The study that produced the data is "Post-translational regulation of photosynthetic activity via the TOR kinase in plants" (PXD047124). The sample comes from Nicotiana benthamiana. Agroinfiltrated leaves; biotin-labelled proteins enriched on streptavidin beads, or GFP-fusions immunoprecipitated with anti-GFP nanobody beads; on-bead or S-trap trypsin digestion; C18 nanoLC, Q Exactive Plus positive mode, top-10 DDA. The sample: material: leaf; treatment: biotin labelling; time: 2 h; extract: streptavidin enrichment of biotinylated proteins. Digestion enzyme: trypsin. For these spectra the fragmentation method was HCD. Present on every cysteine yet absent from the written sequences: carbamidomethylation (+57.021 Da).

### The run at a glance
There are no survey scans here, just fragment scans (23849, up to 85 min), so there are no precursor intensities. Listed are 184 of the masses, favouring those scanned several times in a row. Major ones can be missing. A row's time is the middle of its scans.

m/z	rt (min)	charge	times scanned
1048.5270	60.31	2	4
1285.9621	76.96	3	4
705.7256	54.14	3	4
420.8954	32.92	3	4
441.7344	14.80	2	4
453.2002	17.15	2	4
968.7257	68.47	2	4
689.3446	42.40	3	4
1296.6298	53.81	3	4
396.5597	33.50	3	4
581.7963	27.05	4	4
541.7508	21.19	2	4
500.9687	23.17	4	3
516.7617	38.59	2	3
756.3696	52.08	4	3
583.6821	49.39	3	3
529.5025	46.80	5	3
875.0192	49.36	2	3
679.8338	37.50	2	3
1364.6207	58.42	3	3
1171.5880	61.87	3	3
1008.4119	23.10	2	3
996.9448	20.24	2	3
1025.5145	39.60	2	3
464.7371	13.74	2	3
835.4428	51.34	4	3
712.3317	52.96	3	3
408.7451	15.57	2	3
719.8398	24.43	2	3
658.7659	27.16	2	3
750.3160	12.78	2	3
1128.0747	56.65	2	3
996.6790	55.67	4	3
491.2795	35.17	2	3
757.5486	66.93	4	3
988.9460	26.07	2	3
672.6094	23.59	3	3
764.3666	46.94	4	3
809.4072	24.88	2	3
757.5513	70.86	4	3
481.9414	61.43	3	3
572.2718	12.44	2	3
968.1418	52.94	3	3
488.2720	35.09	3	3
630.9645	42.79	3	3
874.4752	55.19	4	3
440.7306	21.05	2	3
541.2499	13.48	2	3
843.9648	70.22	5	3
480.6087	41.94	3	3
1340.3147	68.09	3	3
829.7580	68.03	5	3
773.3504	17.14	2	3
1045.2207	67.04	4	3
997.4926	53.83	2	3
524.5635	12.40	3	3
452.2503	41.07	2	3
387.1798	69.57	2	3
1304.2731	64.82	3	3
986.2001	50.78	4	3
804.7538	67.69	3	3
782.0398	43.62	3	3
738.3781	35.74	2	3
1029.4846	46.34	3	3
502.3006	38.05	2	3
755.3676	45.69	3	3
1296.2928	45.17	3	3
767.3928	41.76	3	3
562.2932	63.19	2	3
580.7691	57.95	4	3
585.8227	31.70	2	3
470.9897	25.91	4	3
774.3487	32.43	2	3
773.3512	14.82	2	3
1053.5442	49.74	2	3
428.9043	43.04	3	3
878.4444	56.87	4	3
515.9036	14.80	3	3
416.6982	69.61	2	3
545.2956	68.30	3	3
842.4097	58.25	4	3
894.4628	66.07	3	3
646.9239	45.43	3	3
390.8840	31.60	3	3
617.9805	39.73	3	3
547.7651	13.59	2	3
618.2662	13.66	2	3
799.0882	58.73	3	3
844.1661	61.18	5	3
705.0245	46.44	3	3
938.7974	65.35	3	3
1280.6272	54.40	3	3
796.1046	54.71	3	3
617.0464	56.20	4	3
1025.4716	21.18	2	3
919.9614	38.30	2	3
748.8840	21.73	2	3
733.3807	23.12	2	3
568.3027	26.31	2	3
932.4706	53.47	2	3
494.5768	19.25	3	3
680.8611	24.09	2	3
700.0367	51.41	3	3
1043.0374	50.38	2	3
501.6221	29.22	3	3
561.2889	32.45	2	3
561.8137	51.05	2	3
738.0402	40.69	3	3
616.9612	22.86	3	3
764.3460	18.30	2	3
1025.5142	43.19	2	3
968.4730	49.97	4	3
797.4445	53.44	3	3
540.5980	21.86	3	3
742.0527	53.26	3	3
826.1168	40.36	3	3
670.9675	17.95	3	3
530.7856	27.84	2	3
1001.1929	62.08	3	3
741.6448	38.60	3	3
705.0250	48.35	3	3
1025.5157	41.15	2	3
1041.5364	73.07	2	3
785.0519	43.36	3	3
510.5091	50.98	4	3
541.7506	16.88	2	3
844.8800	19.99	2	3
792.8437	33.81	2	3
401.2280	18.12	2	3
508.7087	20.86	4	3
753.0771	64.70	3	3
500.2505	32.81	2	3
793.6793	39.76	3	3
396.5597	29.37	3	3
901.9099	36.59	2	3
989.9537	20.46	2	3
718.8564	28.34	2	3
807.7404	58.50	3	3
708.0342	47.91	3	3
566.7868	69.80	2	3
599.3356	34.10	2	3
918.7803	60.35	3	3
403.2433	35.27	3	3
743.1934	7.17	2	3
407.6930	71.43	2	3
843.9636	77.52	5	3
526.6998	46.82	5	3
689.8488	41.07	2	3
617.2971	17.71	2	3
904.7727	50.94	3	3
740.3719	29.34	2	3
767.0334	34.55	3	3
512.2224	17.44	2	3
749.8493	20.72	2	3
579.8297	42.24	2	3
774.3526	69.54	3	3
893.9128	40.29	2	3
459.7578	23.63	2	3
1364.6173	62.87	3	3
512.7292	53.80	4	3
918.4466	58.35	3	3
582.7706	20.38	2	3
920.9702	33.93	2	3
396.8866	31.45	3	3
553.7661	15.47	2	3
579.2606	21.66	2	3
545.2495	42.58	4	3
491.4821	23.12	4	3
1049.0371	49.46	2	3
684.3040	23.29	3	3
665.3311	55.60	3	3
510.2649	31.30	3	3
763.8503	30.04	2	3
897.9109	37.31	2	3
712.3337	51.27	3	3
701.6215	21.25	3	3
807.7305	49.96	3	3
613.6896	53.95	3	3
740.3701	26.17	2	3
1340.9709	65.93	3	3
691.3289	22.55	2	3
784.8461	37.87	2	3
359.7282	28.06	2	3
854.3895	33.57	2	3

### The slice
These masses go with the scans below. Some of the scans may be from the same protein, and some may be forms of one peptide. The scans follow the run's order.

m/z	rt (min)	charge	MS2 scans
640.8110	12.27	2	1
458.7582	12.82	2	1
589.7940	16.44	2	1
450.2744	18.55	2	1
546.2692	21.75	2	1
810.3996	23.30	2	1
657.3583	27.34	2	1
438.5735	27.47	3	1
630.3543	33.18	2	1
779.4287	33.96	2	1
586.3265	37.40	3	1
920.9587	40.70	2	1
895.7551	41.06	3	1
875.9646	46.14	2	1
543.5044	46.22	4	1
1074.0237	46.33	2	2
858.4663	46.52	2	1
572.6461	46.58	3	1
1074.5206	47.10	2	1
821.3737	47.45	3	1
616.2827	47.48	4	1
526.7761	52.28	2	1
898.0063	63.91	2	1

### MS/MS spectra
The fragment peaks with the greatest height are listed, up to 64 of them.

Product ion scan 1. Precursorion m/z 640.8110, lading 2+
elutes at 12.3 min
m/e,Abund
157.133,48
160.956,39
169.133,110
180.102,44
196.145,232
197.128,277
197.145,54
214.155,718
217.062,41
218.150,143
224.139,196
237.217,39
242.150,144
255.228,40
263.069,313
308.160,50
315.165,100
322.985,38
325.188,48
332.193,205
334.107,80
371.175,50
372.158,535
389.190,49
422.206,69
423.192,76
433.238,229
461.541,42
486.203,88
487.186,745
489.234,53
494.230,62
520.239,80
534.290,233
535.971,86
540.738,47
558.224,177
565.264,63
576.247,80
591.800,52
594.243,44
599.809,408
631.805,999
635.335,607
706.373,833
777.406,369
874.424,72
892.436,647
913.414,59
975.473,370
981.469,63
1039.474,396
Peptide candidates:
1. QIM[+15.9949]DAATTTNAK (high)
Assigned peaks: y2 218.15, y3 332.19, y4 433.24, y5 534.29, y6 635.34, y7 706.37, y8 777.41, y9 892.44, y10 1039.47, y10++ 520.24, b2 242.15, y3-NH3 315.17, y9-H2O 874.42, y10-CH4SO 975.47, b2-H2O 224.14, b3-CH4SO 325.19, b3-H2O 371.18, b3-NH3 372.16, b4-H2O 486.20, b4-NH3 487.19, b5-NH3 558.22, a2 214.16, parent-H2O++ 631.81, internal M[+15.9949]D 263.07, internal M[+15.9949]DA 334.11

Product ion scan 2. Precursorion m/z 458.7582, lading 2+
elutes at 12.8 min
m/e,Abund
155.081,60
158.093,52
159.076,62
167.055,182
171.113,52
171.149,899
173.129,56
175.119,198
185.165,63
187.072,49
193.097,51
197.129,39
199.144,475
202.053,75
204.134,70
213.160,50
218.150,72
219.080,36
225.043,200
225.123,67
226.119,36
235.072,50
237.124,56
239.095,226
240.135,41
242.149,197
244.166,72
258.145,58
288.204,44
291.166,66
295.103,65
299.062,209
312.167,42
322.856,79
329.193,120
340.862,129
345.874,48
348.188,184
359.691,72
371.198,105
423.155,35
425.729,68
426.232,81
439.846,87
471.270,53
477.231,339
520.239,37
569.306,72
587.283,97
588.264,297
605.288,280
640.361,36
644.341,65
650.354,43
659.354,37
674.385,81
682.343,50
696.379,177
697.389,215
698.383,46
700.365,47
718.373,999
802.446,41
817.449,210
Peptide candidates:
1. VVLQEGSGK (high)
Assigned peaks: y2 204.13, y3 291.17, y4 348.19, y5 477.23, y6 605.29, y7 718.37, y7++ 359.69, y8 817.45, b2 199.14, y6-H2O 587.28, y6-NH3 588.26, y7-H2O 700.37, a2 171.15, internal EG-CO 159.08, internal VL-CO 185.17, internal EG 187.07, internal VL 213.16, internal LQ 242.15

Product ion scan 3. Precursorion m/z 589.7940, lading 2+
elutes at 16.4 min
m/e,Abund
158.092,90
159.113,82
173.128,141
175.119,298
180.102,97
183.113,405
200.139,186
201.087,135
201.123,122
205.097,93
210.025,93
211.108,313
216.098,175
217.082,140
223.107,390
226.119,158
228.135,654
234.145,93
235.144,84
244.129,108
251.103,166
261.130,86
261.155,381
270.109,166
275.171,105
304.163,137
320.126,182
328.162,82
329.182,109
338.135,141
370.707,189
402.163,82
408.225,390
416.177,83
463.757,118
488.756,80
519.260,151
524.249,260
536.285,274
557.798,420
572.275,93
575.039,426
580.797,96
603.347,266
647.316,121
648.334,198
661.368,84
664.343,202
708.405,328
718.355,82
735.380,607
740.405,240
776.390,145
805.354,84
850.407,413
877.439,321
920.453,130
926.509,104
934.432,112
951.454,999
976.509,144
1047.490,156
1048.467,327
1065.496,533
Peptide candidates:
1. INTDAQQFNK (high)
Assigned peaks: y2 261.16, y3 408.23, y4 536.29, y5 664.34, y6 735.38, y7 850.41, y8 951.45, y9 1065.50, b2 228.14, b3 329.18, y2-NH3 244.13, y4-NH3 519.26, y5-NH3 647.32, y6-NH3 718.36, y8-NH3 934.43, y9-H2O 1047.49, y9-NH3 1048.47, y9-H2O++ 524.25, b2-NH3 211.11, a2 200.14, internal NT 216.10, internal TD 217.08, internal AQQ 328.16, internal NTDA 402.16, internal TDAQ 416.18

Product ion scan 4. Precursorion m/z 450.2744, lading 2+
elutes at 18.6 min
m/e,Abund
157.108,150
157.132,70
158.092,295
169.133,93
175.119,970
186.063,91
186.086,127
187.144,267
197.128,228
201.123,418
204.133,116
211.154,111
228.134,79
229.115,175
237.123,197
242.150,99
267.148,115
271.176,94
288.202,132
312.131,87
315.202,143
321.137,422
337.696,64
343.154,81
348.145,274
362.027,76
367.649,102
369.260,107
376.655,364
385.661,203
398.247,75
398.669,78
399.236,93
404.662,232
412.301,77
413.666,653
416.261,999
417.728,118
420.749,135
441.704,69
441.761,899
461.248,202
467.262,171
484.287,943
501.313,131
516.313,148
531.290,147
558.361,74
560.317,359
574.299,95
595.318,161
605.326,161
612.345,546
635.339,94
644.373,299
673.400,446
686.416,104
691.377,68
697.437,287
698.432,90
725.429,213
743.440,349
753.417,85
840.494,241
Peptide candidates:
1. RVLDAGIR (high)
Assigned peaks: y1 175.12, y2 288.20, y4 416.26, y5 531.29, y6 644.37, y7 743.44, b3 369.26, b4 484.29, b6 612.35, b7 725.43, y1-H2O 157.11, y1-NH3 158.09, y2-NH3 271.18, y4-NH3 399.24, b4-NH3 467.26, b6-NH3 595.32, a7 697.44, parent-NH3++ 441.76, internal AGI 242.15

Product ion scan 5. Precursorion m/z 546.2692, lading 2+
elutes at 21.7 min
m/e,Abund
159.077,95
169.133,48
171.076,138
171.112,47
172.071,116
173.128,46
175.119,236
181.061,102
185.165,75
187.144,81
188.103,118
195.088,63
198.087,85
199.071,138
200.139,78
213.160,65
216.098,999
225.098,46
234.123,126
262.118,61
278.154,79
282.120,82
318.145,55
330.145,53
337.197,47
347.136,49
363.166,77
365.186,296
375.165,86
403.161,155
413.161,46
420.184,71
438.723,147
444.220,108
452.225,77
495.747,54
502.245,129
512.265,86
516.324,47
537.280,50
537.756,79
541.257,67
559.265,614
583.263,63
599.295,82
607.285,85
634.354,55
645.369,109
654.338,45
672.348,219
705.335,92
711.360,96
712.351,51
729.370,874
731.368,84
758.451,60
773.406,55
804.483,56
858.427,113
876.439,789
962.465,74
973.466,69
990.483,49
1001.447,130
Peptide candidates:
1. TNFGIGHSMK (high)
Assigned peaks: y2 278.15, y3 365.19, y4 502.25, y5 559.27, y6 672.35, y7 729.37, y8 876.44, y8++ 438.72, y9 990.48, y9++ 495.75, b2 216.10, b3 363.17, b4 420.18, y5-H2O 541.26, y6-H2O 654.34, y7-H2O 711.36, y8-H2O 858.43, b2-H2O 198.09, b2-NH3 199.07, b4-NH3 403.16, a2 188.10, parent-NH3++ 537.76, internal GI 171.11, internal GH 195.09, internal HS 225.10, internal NF-CO 234.12, internal NF 262.12, internal GHS 282.12, internal GHSM 413.16

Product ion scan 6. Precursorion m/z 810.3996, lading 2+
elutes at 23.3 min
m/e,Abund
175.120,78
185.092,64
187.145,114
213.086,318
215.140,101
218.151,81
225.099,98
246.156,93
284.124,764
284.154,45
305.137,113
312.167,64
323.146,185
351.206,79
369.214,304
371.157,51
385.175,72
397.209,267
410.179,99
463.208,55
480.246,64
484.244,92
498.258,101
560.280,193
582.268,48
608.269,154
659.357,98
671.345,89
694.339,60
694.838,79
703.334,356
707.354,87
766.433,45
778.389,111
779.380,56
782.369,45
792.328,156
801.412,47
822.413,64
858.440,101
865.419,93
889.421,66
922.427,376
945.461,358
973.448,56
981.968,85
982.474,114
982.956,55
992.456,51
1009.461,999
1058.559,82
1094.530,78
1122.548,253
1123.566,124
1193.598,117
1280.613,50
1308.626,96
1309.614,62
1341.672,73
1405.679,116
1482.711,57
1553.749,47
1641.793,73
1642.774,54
Peptide candidates:
1. LTPDAISGSAVNM[+15.9949]EAK (high)
Assigned peaks: y2 218.15, y5 608.27, y7 778.39, y8 865.42, y9 922.43, y10 1009.46, y11 1122.55, y12 1193.60, y13 1308.63, y14 1405.68, y14++ 703.33, b2 215.14, b5 498.26, y8-CH4SO 801.41, y9-CH4SO 858.44, y10-CH4SO 945.46, y11-CH4SO 1058.56, y14-CH4SO 1341.67, y14-H2O++ 694.34, b5-H2O 480.25, a2 187.15, internal PDA 284.12, internal TPDA 385.18, internal PDAI 397.21, internal PDAIS 484.24, y14-H2O++ 13C 694.84

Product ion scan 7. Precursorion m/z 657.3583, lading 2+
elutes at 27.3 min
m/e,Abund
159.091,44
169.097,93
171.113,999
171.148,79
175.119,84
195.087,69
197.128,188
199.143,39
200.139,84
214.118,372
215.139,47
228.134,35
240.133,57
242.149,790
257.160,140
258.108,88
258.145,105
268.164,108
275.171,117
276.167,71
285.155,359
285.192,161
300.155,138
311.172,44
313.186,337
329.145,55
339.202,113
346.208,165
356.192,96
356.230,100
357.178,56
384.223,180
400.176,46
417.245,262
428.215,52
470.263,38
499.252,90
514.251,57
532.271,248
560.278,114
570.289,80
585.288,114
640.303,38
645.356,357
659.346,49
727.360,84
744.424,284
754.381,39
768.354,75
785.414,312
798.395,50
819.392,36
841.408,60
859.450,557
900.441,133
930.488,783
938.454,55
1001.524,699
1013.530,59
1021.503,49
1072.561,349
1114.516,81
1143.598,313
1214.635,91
Peptide candidates:
1. VAAAAADVLDAAQK (high)
Assigned peaks: y2 275.17, y3 346.21, y4 417.25, y5 532.27, y6 645.36, y7 744.42, y8 859.45, y9 930.49, y10 1001.52, y11 1072.56, y12 1143.60, y13 1214.64, b2 171.11, b3 242.15, b4 313.19, b5 384.22, b7 570.29, y2-H2O 257.16, y2-NH3 258.15, a4 285.19, a5 356.23, internal AAA 214.12, internal AAD 258.11, internal AAAA 285.16, internal LDA 300.16, internal AAAD 329.15, internal AADV 357.18

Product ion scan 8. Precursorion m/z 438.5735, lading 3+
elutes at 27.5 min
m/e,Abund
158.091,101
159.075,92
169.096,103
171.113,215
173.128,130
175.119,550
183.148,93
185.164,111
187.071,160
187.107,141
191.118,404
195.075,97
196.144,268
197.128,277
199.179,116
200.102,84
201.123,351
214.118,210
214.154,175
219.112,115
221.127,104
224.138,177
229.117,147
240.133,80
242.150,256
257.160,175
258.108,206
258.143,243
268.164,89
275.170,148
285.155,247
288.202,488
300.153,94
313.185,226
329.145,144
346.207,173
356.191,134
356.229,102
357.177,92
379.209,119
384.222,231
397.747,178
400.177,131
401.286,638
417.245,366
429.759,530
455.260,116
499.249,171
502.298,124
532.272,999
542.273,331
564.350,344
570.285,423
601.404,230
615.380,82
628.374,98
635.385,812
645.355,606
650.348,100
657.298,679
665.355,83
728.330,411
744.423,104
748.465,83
Same neutral mass as scan 7, at another charge and at about the same time. The peaks in common include that scan's b5, b7, y2, y3, y4, y5, y6 and y7.
Peptide candidates:
1. VAAAAADVLDAAQK (high)
Assigned peaks: y2 275.17, y3 346.21, y4 417.25, y5 532.27, y6 645.36, y7 744.42, b2 171.11, b3 242.15, b4 313.19, b5 384.22, b6 455.26, b7 570.29, y2-H2O 257.16, y2-NH3 258.14, b3-H2O 224.14, a3 214.15, a5 356.23, internal AAA 214.12, internal AAD 258.11, internal AAAA 285.16, internal LDA 300.15, internal AAAD 329.15, internal AADV 357.18

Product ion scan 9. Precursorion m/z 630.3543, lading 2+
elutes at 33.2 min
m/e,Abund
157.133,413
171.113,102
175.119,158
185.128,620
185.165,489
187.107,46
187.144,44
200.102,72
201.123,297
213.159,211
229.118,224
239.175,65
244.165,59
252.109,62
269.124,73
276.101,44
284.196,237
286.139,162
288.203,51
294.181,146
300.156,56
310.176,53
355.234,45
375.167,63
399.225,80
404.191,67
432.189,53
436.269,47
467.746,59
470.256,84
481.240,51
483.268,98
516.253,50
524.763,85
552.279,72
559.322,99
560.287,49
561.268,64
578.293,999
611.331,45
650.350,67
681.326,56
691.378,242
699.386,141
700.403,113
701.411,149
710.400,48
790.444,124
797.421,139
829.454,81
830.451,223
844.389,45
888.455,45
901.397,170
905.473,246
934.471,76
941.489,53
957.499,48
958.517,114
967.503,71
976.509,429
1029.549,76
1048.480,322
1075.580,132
Peptide candidates:
1. ALVADVLPGNYK (high)
Assigned peaks: y2 310.18, y4 481.24, y5 578.29, y6 691.38, y7 790.44, y8 905.47, y9 976.51, y10 1075.58, b2 185.13, b3 284.20, b4 355.23, b5 470.26, y5-NH3 561.27, a2 157.13, internal VA 171.11, internal LV-CO 185.17, internal LV 213.16, internal PGN 269.12, internal VAD 286.14, internal LVAD 399.23, internal PGNY 432.19

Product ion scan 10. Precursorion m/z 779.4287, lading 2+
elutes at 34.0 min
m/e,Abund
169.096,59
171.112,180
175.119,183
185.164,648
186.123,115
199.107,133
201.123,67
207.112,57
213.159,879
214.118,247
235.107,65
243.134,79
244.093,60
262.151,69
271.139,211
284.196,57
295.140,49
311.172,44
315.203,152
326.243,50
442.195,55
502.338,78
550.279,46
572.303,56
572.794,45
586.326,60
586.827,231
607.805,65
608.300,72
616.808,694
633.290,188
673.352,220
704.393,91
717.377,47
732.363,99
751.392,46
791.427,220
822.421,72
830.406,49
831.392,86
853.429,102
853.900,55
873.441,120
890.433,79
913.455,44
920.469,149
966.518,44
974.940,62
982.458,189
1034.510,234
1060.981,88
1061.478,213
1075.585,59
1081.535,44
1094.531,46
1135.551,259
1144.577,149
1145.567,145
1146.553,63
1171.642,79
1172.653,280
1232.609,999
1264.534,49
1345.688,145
Peptide candidates:
1. IVLPTNESSDTLLR (high)
Assigned peaks: y1 175.12, y4 502.34, y6 704.39, y7 791.43, y8 920.47, y9 1034.51, y10 1135.55, y11 1232.61, y11++ 616.81, y12 1345.69, y12++ 673.35, b2 213.16, b3 326.24, y11-H2O++ 607.81, y11-NH3++ 608.30, a2 185.16, internal PT-CO 171.11, internal PT 199.11, internal NE 244.09, internal PTNE 442.20

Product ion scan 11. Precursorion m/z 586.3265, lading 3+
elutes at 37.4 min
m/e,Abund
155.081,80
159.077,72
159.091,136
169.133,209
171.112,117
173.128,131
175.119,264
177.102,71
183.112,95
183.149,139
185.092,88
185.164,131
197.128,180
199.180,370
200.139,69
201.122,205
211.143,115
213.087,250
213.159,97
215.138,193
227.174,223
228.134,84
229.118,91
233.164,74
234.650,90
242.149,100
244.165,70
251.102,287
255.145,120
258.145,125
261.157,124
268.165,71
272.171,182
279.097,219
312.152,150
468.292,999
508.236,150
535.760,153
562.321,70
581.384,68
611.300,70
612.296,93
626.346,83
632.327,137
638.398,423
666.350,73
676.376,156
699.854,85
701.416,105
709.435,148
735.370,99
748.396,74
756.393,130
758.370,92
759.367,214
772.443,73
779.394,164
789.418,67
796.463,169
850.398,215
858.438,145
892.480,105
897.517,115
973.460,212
Peptide candidates:
1. LLAAQEYATSAGLPVPR (high)
Assigned peaks: y1 175.12, y2 272.17, y4 468.29, y4++ 234.65, y5 581.38, y6 638.40, y7 709.44, y8 796.46, y9 897.52, b2 227.17, b6 626.35, b7 789.42, y2-NH3 255.15, a2 199.18, internal AGL 242.15, internal GLP 268.17

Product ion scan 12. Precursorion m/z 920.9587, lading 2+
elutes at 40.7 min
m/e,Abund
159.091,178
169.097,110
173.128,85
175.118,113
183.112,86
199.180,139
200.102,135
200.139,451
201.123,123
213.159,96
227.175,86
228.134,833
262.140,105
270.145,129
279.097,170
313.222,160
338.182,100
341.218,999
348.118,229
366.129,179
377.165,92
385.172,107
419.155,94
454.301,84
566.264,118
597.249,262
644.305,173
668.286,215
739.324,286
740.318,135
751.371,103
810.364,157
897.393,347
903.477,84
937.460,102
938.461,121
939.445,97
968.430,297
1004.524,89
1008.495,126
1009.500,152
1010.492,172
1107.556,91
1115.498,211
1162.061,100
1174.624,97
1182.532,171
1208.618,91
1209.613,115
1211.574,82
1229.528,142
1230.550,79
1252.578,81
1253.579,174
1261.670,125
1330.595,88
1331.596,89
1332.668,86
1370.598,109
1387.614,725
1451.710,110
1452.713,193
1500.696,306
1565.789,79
Peptide candidates:
1. NLLIGTNFASAAAGYDDK (high)
Assigned peaks: y2 262.14, y3 377.17, y5 597.25, y6 668.29, y7 739.32, y8 810.36, y9 897.39, y10 968.43, y11 1115.50, y13 1330.60, y14 1387.61, y15 1500.70, b2 228.13, b3 341.22, b4 454.30, a2 200.14, a3 313.22, internal LL-CO 199.18, internal AAG 200.10, internal LL 227.18, internal YD 279.10, y13 13C 1331.60

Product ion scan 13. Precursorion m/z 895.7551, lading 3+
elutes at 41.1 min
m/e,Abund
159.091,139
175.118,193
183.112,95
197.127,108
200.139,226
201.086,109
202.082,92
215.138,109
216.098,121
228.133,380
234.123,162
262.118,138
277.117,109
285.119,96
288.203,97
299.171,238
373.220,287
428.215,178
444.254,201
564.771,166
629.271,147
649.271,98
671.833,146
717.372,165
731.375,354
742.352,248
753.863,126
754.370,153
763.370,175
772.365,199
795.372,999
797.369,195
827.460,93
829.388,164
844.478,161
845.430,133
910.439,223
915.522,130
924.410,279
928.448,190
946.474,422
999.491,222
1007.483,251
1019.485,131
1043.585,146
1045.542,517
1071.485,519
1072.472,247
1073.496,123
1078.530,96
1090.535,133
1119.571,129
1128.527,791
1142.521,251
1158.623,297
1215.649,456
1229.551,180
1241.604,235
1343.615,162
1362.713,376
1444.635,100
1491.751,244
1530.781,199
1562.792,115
Peptide candidates:
1. AYHEQLSVAEITNSAFEPSSMM[+15.9949]VK (low)
2. AYHEQLSVAEITNSAFEPSSM[+15.9949]MVK (low)
Assigned peaks for the first candidate: y7 795.37, y8 924.41, y9 1071.49, y10 1142.52, y11 1229.55, y12 1343.62, y13 1444.64, b5 629.27, b6 742.35, b7 829.39, b8 928.45, b9 999.49, b10 1128.53, b10++ 564.77, b11 1241.60, b12++ 671.83, b14++ 772.37, y7-CH4SO 731.38, y9-CH4SO 1007.48, b8-H2O 910.44, b14-H2O++ 763.37, internal PSSMM[+15.9949]V 649.27

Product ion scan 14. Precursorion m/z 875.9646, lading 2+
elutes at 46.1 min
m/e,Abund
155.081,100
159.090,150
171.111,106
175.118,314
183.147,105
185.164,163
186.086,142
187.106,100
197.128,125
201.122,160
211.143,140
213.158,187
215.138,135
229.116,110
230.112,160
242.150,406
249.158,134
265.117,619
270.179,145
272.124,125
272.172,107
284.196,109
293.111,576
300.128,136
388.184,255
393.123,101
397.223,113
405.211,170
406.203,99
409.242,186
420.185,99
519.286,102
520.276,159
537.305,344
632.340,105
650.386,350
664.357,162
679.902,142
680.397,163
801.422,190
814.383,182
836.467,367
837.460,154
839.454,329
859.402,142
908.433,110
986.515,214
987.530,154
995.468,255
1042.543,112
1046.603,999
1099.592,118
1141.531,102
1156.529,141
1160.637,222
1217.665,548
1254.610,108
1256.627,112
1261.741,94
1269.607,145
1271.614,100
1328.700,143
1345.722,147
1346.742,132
Peptide candidates:
1. EYLQGNPLWIQYVK (high)
Assigned peaks: y3 409.24, y4 537.31, y5 650.39, y6 836.47, y8 1046.60, y9 1160.64, y10 1217.67, y11 1345.72, b2 293.11, b3 406.20, y4-NH3 520.28, y11-NH3 1328.70, b3-H2O 388.18, a2 265.12, internal PL-CO 183.15, internal QG 186.09, internal PL 211.14, internal LQ 242.15, internal QGN 300.13, internal PLW 397.22, internal YLQ 405.21, internal PLWIQY 801.42, immonium W 159.09

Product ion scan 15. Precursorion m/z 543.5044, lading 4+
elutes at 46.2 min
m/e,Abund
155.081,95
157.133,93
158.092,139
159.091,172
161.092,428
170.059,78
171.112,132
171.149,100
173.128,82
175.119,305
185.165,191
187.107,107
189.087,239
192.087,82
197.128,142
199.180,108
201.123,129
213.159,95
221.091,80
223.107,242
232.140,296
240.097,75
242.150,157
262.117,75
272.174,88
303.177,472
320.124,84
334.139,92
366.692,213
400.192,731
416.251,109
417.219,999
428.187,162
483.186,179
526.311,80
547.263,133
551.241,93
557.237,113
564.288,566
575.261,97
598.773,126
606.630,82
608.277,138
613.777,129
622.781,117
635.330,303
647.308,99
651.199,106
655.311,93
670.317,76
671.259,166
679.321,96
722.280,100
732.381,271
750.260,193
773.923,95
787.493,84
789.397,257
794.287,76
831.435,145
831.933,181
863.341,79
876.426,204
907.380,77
Peptide candidates:
1. TSYGFDVLLSSTSGPAFNAGR with an aluminium ion in place of three protons (+23.958 Da) (unlocalised) (fairly high)
Assigned peaks: y1 175.12, y2 232.14, y3 303.18, y4 417.22, y5 564.29, y6 635.33, y7 732.38, y7++ 366.69, y8 789.40, y9 876.43, b2 189.09, b7 794.29, b8 907.38, y1-NH3 158.09, y4-NH3 400.19, y5-NH3 547.26, b3-H2O 334.14, a2 161.09, internal GP 155.08, internal LS-CO 173.13, internal VL-CO 185.17, internal LS 201.12, internal VL 213.16, internal YG 221.09, internal FN 262.12

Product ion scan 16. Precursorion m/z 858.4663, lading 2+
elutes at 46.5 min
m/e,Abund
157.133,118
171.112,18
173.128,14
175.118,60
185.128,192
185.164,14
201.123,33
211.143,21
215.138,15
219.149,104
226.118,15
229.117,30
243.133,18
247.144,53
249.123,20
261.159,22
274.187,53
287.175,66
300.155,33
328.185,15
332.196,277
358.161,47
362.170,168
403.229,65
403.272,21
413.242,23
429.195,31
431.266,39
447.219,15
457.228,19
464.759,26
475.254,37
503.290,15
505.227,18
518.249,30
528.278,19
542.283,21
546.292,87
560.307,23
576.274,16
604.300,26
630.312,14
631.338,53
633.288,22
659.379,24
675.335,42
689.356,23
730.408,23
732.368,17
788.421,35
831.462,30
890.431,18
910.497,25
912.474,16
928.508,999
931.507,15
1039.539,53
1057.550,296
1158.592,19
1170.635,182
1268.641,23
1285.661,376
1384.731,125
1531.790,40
Peptide candidates:
1. AIFVDLEPTVIDEVR (high)
Assigned peaks: y1 175.12, y2 274.19, y3 403.23, y5 631.34, y6 730.41, y7 831.46, y8 928.51, y8++ 464.76, y9 1057.55, y10 1170.64, y11 1285.66, y12 1384.73, y13 1531.79, b2 185.13, b3 332.20, b4 431.27, b5 546.29, b6 659.38, b7 788.42, y8-H2O 910.50, y9-H2O 1039.54, y11-NH3 1268.64, b5-H2O 528.28, a2 157.13, a4 403.27, internal TV-CO 173.13, internal TV 201.12, internal LE-CO 215.14, internal FV-CO 219.15, internal DL 229.12, internal LE 243.13, internal FV 247.14, internal IF 261.16, internal VDL 328.19, internal DLE 358.16, internal FVD 362.17, internal VDLE 457.23, internal IFVD 475.25

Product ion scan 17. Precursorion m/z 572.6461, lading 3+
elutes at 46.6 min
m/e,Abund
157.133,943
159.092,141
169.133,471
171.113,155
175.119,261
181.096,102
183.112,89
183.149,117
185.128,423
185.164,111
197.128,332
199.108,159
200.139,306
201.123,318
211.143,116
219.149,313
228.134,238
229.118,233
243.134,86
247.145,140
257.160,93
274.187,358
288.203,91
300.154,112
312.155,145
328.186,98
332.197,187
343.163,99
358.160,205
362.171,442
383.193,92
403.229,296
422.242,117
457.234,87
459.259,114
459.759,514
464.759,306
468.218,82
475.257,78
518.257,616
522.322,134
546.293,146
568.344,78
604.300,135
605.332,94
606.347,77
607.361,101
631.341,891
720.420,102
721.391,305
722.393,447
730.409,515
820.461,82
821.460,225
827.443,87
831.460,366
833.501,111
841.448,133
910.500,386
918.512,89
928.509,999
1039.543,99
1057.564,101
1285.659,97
The same neutral mass as scan 16, at another charge and at about the same time. Recurring here: scan 16's y2, y3, y5, y6, y7, y8, y8++ and y11.
Peptide candidates:
1. AIFVDLEPTVIDEVR (high)
Assigned peaks: y1 175.12, y2 274.19, y3 403.23, y4 518.26, y5 631.34, y6 730.41, y7 831.46, y8 928.51, y8++ 464.76, y11 1285.66, b2 185.13, b3 332.20, b5 546.29, y2-NH3 257.16, y8-H2O 910.50, y9-H2O 1039.54, a2 157.13, internal PT-CO 171.11, internal PT-H2O 181.10, internal TV-H2O 183.11, internal PT 199.11, internal TV 201.12, internal FV-CO 219.15, internal DL 229.12, internal LE 243.13, internal FV 247.15, internal VDL 328.19, internal DLE 358.16, internal FVD 362.17, internal IFVD 475.26

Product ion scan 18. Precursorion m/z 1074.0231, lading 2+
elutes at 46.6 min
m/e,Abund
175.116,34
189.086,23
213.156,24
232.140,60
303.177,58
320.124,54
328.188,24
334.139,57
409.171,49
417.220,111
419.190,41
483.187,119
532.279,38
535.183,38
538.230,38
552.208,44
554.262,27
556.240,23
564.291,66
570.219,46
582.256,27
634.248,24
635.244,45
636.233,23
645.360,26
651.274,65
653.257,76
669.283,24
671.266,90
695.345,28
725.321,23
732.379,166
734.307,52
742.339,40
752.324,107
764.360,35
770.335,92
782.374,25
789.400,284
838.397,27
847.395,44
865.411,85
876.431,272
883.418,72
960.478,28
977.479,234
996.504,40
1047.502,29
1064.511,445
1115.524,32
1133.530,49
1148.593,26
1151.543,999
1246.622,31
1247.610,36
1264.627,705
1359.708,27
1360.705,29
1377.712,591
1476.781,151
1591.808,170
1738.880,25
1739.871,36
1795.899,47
Relative to scan 15, the neutral mass is about 23.96 Da lighter. The peaks in common include scan 15's b2, y2, y3, y4, y5, y7, y8 and y9. Moved by the same mass: that scan's b7 to 770.34, b8 to 883.42.
Peptide candidates:
1. TSYGFDVLLSSTSGPAFNAGR (high)
Assigned peaks: y2 232.14, y3 303.18, y4 417.22, y5 564.29, y7 732.38, y8 789.40, y9 876.43, y10 977.48, y11 1064.51, y12 1151.54, y13 1264.63, y14 1377.71, y15 1476.78, y16 1591.81, y17 1738.88, y18 1795.90, b2 189.09, b4 409.17, b5 556.24, b6 671.27, b7 770.34, b8 883.42, b9 996.50, y12-H2O 1133.53, y13-H2O 1246.62, y13-NH3 1247.61, y14-H2O 1359.71, b3-H2O 334.14, b5-H2O 538.23, b6-H2O 653.26, b7-H2O 752.32, b8-H2O 865.41, a7 742.34, internal GFD 320.12, internal DVL 328.19, internal GFDV 419.19, internal YGFD 483.19, y14-H2O 13C 1360.71, y17 13C 1739.87

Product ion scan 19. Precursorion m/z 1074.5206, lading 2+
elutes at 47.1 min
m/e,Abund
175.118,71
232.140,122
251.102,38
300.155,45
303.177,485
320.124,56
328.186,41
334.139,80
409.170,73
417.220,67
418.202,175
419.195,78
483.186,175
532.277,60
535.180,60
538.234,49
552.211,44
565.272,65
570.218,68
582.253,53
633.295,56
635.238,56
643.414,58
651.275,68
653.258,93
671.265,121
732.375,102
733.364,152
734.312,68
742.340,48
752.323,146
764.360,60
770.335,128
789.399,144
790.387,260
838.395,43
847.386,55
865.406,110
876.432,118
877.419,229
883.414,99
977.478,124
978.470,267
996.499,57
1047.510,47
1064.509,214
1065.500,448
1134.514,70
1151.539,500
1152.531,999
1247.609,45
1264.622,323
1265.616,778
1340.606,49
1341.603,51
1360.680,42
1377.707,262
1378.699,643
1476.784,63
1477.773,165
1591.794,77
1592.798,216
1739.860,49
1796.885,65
Against scan 18, this peptide measures about 0.99 Da heavier. Recurring here: that scan's b4, b6, b7, b8, b9, y2 and y3. Shifted by that mass: that scan's y5 to 565.27, y7 to 733.36, y8 to 790.39, y9 to 877.42, y10 to 978.47.
Peptide candidates:
1. TSYGFDVLLSSTSGPAFN[+0.9840]AGR (high)
Assigned peaks: y1 175.12, y2 232.14, y3 303.18, y4 418.20, y5 565.27, y7 733.36, y8 790.39, y9 877.42, y10 978.47, y11 1065.50, y12 1152.53, y13 1265.62, y14 1378.70, y15 1477.77, y16 1592.80, y17 1739.86, y18 1796.89, b4 409.17, b6 671.27, b7 770.34, b8 883.41, b9 996.50, y12-H2O 1134.51, y13-H2O 1247.61, y14-H2O 1360.68, b3-H2O 334.14, b5-H2O 538.23, b6-H2O 653.26, b7-H2O 752.32, b8-H2O 865.41, a7 742.34, internal SY 251.10, internal GFD 320.12, internal DVL 328.19, internal GFDV 419.20, internal YGFD 483.19

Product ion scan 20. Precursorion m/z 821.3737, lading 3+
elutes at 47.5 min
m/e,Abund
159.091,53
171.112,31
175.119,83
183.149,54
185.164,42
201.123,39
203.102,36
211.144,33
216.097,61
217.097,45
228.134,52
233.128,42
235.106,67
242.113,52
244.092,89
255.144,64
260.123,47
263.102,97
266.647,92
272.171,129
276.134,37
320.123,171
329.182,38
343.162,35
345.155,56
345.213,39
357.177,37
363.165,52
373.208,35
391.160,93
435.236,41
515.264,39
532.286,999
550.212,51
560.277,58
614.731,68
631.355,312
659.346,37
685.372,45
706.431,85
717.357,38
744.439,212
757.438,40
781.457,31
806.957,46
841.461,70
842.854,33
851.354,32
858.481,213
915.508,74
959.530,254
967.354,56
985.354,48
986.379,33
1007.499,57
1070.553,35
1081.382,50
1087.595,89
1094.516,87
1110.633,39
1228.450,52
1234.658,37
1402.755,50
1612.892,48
Peptide candidates:
1. FDGAINVDITEFQTNLVPYPR, carrying an iron(III) ion in place of three protons (+52.911 Da) at an undetermined site (fairly high)
Assigned peaks: y1 175.12, y2 272.17, y3 435.24, y4 532.29, y4++ 266.65, y5 631.36, y6 744.44, y7 858.48, y8 959.53, y9 1087.60, y10 1234.66, b2 263.10, b3 320.12, b4 391.16, b7 717.36, y2-NH3 255.14, y4-NH3 515.26, y7-NH3 841.46, y9-NH3 1070.55, a2 235.11, a4 363.17, internal TN 216.10, internal IN 228.13, internal DGA 244.09, internal FQ 276.13, internal TNL 329.18, internal DGAI 357.18

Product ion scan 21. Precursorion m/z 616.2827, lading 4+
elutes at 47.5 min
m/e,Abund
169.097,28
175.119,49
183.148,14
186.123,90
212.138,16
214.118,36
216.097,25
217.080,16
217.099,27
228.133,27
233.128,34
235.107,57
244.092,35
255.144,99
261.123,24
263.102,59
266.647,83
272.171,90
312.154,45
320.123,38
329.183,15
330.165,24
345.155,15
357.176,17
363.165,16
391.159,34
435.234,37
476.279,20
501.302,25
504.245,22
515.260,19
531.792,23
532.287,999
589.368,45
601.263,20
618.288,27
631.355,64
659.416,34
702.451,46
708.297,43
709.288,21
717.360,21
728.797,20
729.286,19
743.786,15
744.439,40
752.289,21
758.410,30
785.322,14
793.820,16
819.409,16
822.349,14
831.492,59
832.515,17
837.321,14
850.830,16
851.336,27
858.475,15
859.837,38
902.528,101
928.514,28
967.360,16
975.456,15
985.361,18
Same neutral mass as scan 20, at another charge and at about the same time. Recurring here: scan 20's y1, y2, y3, y4, y4++, y5, y6 and y7.
Peptide candidates:
1. FDGAINVDITEFQTNLVPYPR plus an iron(III) ion in place of three protons (+52.911 Da), site not determined (fairly high)
Assigned peaks: y1 175.12, y2 272.17, y3 435.23, y4 532.29, y4++ 266.65, y5 631.36, y6 744.44, y7 858.48, b2 263.10, b3 320.12, b4 391.16, b5 504.25, b6 618.29, b7 717.36, y2-NH3 255.14, y4-NH3 515.26, b6-NH3 601.26, a2 235.11, a4 363.17, internal NV-CO 186.12, internal NV 214.12, internal TN 216.10, internal IN 228.13, internal PY-CO 233.13, internal DGA 244.09, internal PY 261.12, internal TNL 329.18, internal DGAI 357.18

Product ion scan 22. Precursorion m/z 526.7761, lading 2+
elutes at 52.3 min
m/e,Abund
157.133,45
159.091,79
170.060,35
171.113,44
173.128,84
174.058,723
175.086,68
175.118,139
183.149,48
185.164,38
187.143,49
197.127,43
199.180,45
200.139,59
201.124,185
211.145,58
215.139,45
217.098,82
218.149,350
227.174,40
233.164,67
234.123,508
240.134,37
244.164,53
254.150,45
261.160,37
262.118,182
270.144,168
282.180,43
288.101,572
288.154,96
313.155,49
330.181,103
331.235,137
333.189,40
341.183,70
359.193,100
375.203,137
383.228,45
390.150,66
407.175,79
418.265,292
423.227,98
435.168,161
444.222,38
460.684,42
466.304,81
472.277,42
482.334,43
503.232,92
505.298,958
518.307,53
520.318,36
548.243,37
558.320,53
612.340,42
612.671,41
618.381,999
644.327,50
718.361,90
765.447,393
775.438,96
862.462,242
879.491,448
Peptide candidates:
1. [+42.0106]-MNFLSSLAK (high)
Assigned peaks: y2 218.15, y3 331.24, y4 418.27, y5 505.30, y6 618.38, y7 765.45, y7++ 383.23, y8 879.49, b1 174.06, b2 288.10, b3 435.17, y2-H2O 200.14, y2-NH3 201.12, y8-NH3 862.46, a3 407.18, internal FL-CO 233.16, internal NF-CO 234.12, internal FL 261.16, internal NF 262.12, internal LSS-H2O 270.14, internal LSS 288.15, internal SSLA 359.19, internal NFL 375.20

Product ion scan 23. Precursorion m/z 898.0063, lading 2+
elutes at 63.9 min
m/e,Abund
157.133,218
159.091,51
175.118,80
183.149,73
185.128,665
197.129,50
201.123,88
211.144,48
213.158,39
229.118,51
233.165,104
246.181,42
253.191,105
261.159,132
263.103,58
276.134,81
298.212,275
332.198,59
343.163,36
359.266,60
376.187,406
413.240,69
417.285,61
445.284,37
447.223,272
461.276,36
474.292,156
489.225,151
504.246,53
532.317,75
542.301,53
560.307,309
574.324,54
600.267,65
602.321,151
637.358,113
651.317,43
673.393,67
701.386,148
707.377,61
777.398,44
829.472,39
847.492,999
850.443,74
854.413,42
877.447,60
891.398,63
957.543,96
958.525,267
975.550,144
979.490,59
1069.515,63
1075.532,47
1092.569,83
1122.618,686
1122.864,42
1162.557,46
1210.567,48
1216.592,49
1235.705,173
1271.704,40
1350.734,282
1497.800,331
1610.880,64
Peptide candidates:
1. IAIFDIFQPLYDLVK (high)
Assigned peaks: y2 246.18, y3 359.27, y4 474.29, y5 637.36, y7 847.49, y8 975.55, y9 1122.62, y10 1235.71, y11 1350.73, y12 1497.80, y13 1610.88, b2 185.13, b3 298.21, b4 445.28, b5 560.31, b6 673.39, y8-H2O 957.54, y8-NH3 958.53, b5-H2O 542.30, a2 157.13, a4 417.29, internal PL-CO 183.15, internal DI-CO 201.12, internal PL 211.14, internal LV 213.16, internal DI 229.12, internal IF-CO 233.17, internal IF 261.16, internal FD 263.10, internal FQ 276.13, internal AIF 332.20, internal IFD 376.19, internal AIFD 447.22, internal DIFQ 504.25, internal PLYDL 602.32, internal PLYDLV 701.39

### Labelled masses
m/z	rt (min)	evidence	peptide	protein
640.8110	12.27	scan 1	QIM[+15.9949]DAATTTNAK	Small ribosomal subunit protein uS10c (A0A1U7VCQ9)
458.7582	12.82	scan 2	VVLQEGSGK	Small ribosomal subunit protein uS9c (A0A1U7XZR3)
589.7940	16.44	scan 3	INTDAQQFNK	GDSL esterase/lipase APG (A0A1U7V4T1)
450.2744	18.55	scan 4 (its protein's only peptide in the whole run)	RVLDAGIR	1-aminocyclopropane-1-carboxylate oxidase-like isoform X1 (A0A1U7XQI6) (rests on one peptide)
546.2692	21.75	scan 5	TNFGIGHSMK	psaB
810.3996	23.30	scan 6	LTPDAISGSAVNM[+15.9949]EAK	Carotene epsilon-monooxygenase, chloroplastic (A0A1S4AFI2)
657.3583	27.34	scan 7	VAAAAADVLDAAQK	Skin secretory protein xP2 (A0A1U7X8B6)
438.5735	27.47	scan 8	VAAAAADVLDAAQK	Skin secretory protein xP2 (A0A1U7X8B6)
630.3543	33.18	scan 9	ALVADVLPGNYK	Carotene epsilon-monooxygenase, chloroplastic (A0A1S4AFI2)
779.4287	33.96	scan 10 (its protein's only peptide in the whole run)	IVLPTNESSDTLLR	threonine--tRNA ligase (A0A1U7Y022) (rests on one peptide)
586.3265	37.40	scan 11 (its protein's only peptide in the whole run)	LLAAQEYATSAGLPVPR	1-acylglycerol-3-phosphate O-acyltransferase (A0A1U7VXG0) (rests on one peptide)
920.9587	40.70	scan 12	NLLIGTNFASAAAGYDDK	GDSL esterase/lipase APG (A0A1U7V4T1)
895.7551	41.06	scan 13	AYHEQLSVAEITNSAFEPSSMM[+15.9949]VK (site uncertain)	Tubulin alpha chain (A0A1U7V435)
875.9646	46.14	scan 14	EYLQGNPLWIQYVK	Small ribosomal subunit protein uS9c (A0A1U7XZR3)
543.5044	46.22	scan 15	TSYGFDVLLSSTSGPAFNAGR and an aluminium ion in place of three protons (+23.958 Da), position not fixed by the fragments	psaB
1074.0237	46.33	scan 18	TSYGFDVLLSSTSGPAFNAGR	psaB
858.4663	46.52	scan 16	AIFVDLEPTVIDEVR	a variant or close relative of Tubulin alpha chain (A0A1U7V435)
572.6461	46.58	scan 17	AIFVDLEPTVIDEVR	a variant or close relative of Tubulin alpha chain (A0A1U7V435)
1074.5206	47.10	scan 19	TSYGFDVLLSSTSGPAFN[+0.9840]AGR	psaB
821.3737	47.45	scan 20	FDGAINVDITEFQTNLVPYPR + an iron(III) ion in place of three protons (+52.911 Da) (site open)	a variant or close relative of Tubulin alpha chain (A0A1U7V435)
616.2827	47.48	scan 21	FDGAINVDITEFQTNLVPYPR with an iron(III) ion in place of three protons (+52.911 Da); the site is not settled	a variant or close relative of Tubulin alpha chain (A0A1U7V435)
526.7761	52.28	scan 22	[+42.0106]-MNFLSSLAK	Skin secretory protein xP2 (A0A1U7X8B6)
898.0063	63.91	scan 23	IAIFDIFQPLYDLVK	GDSL esterase/lipase APG (A0A1U7V4T1)

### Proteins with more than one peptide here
- Scans 2 and 14: 2 peptides of Small ribosomal subunit protein uS9c (LOC104243887, A0A1U7XZR3, Nicotiana sylvestris). These scans cover residues 95-103 and 113-126 of its 207 residues.
- Scans 3, 12 and 23: 3 peptides of GDSL esterase/lipase APG (LOC104212426, A0A1U7V4T1, Nicotiana sylvestris). These scans cover residues 104-121, 243-252 and 270-284 of its 354 residues.
- Scans 5, 15, 18 and 19: 2 peptides of Photosystem I P700 chlorophyll a apoprotein A2 (psaB, Q3C1H9, Nicotiana sylvestris). These scans cover residues 293-302 and 470-490 of its 734 residues.
- Scans 6 and 9: 2 peptides of Carotene epsilon-monooxygenase, chloroplastic (LOC107797056, A0A1S4AFI2, Nicotiana tabacum). These scans cover residues 197-212 and 415-426 of its 544 residues.
- Scans 7, 8 and 22: 2 peptides of Skin secretory protein xP2 (LOC104231816, A0A1U7X8B6, Nicotiana sylvestris). These scans cover residues 1-9 and 59-72 of its 233 residues.
- Scans 13, 16, 17, 20 and 21: 3 peptides of Tubulin alpha chain (LOC104213357, A0A1U7V435, Nicotiana sylvestris) or of its close relatives.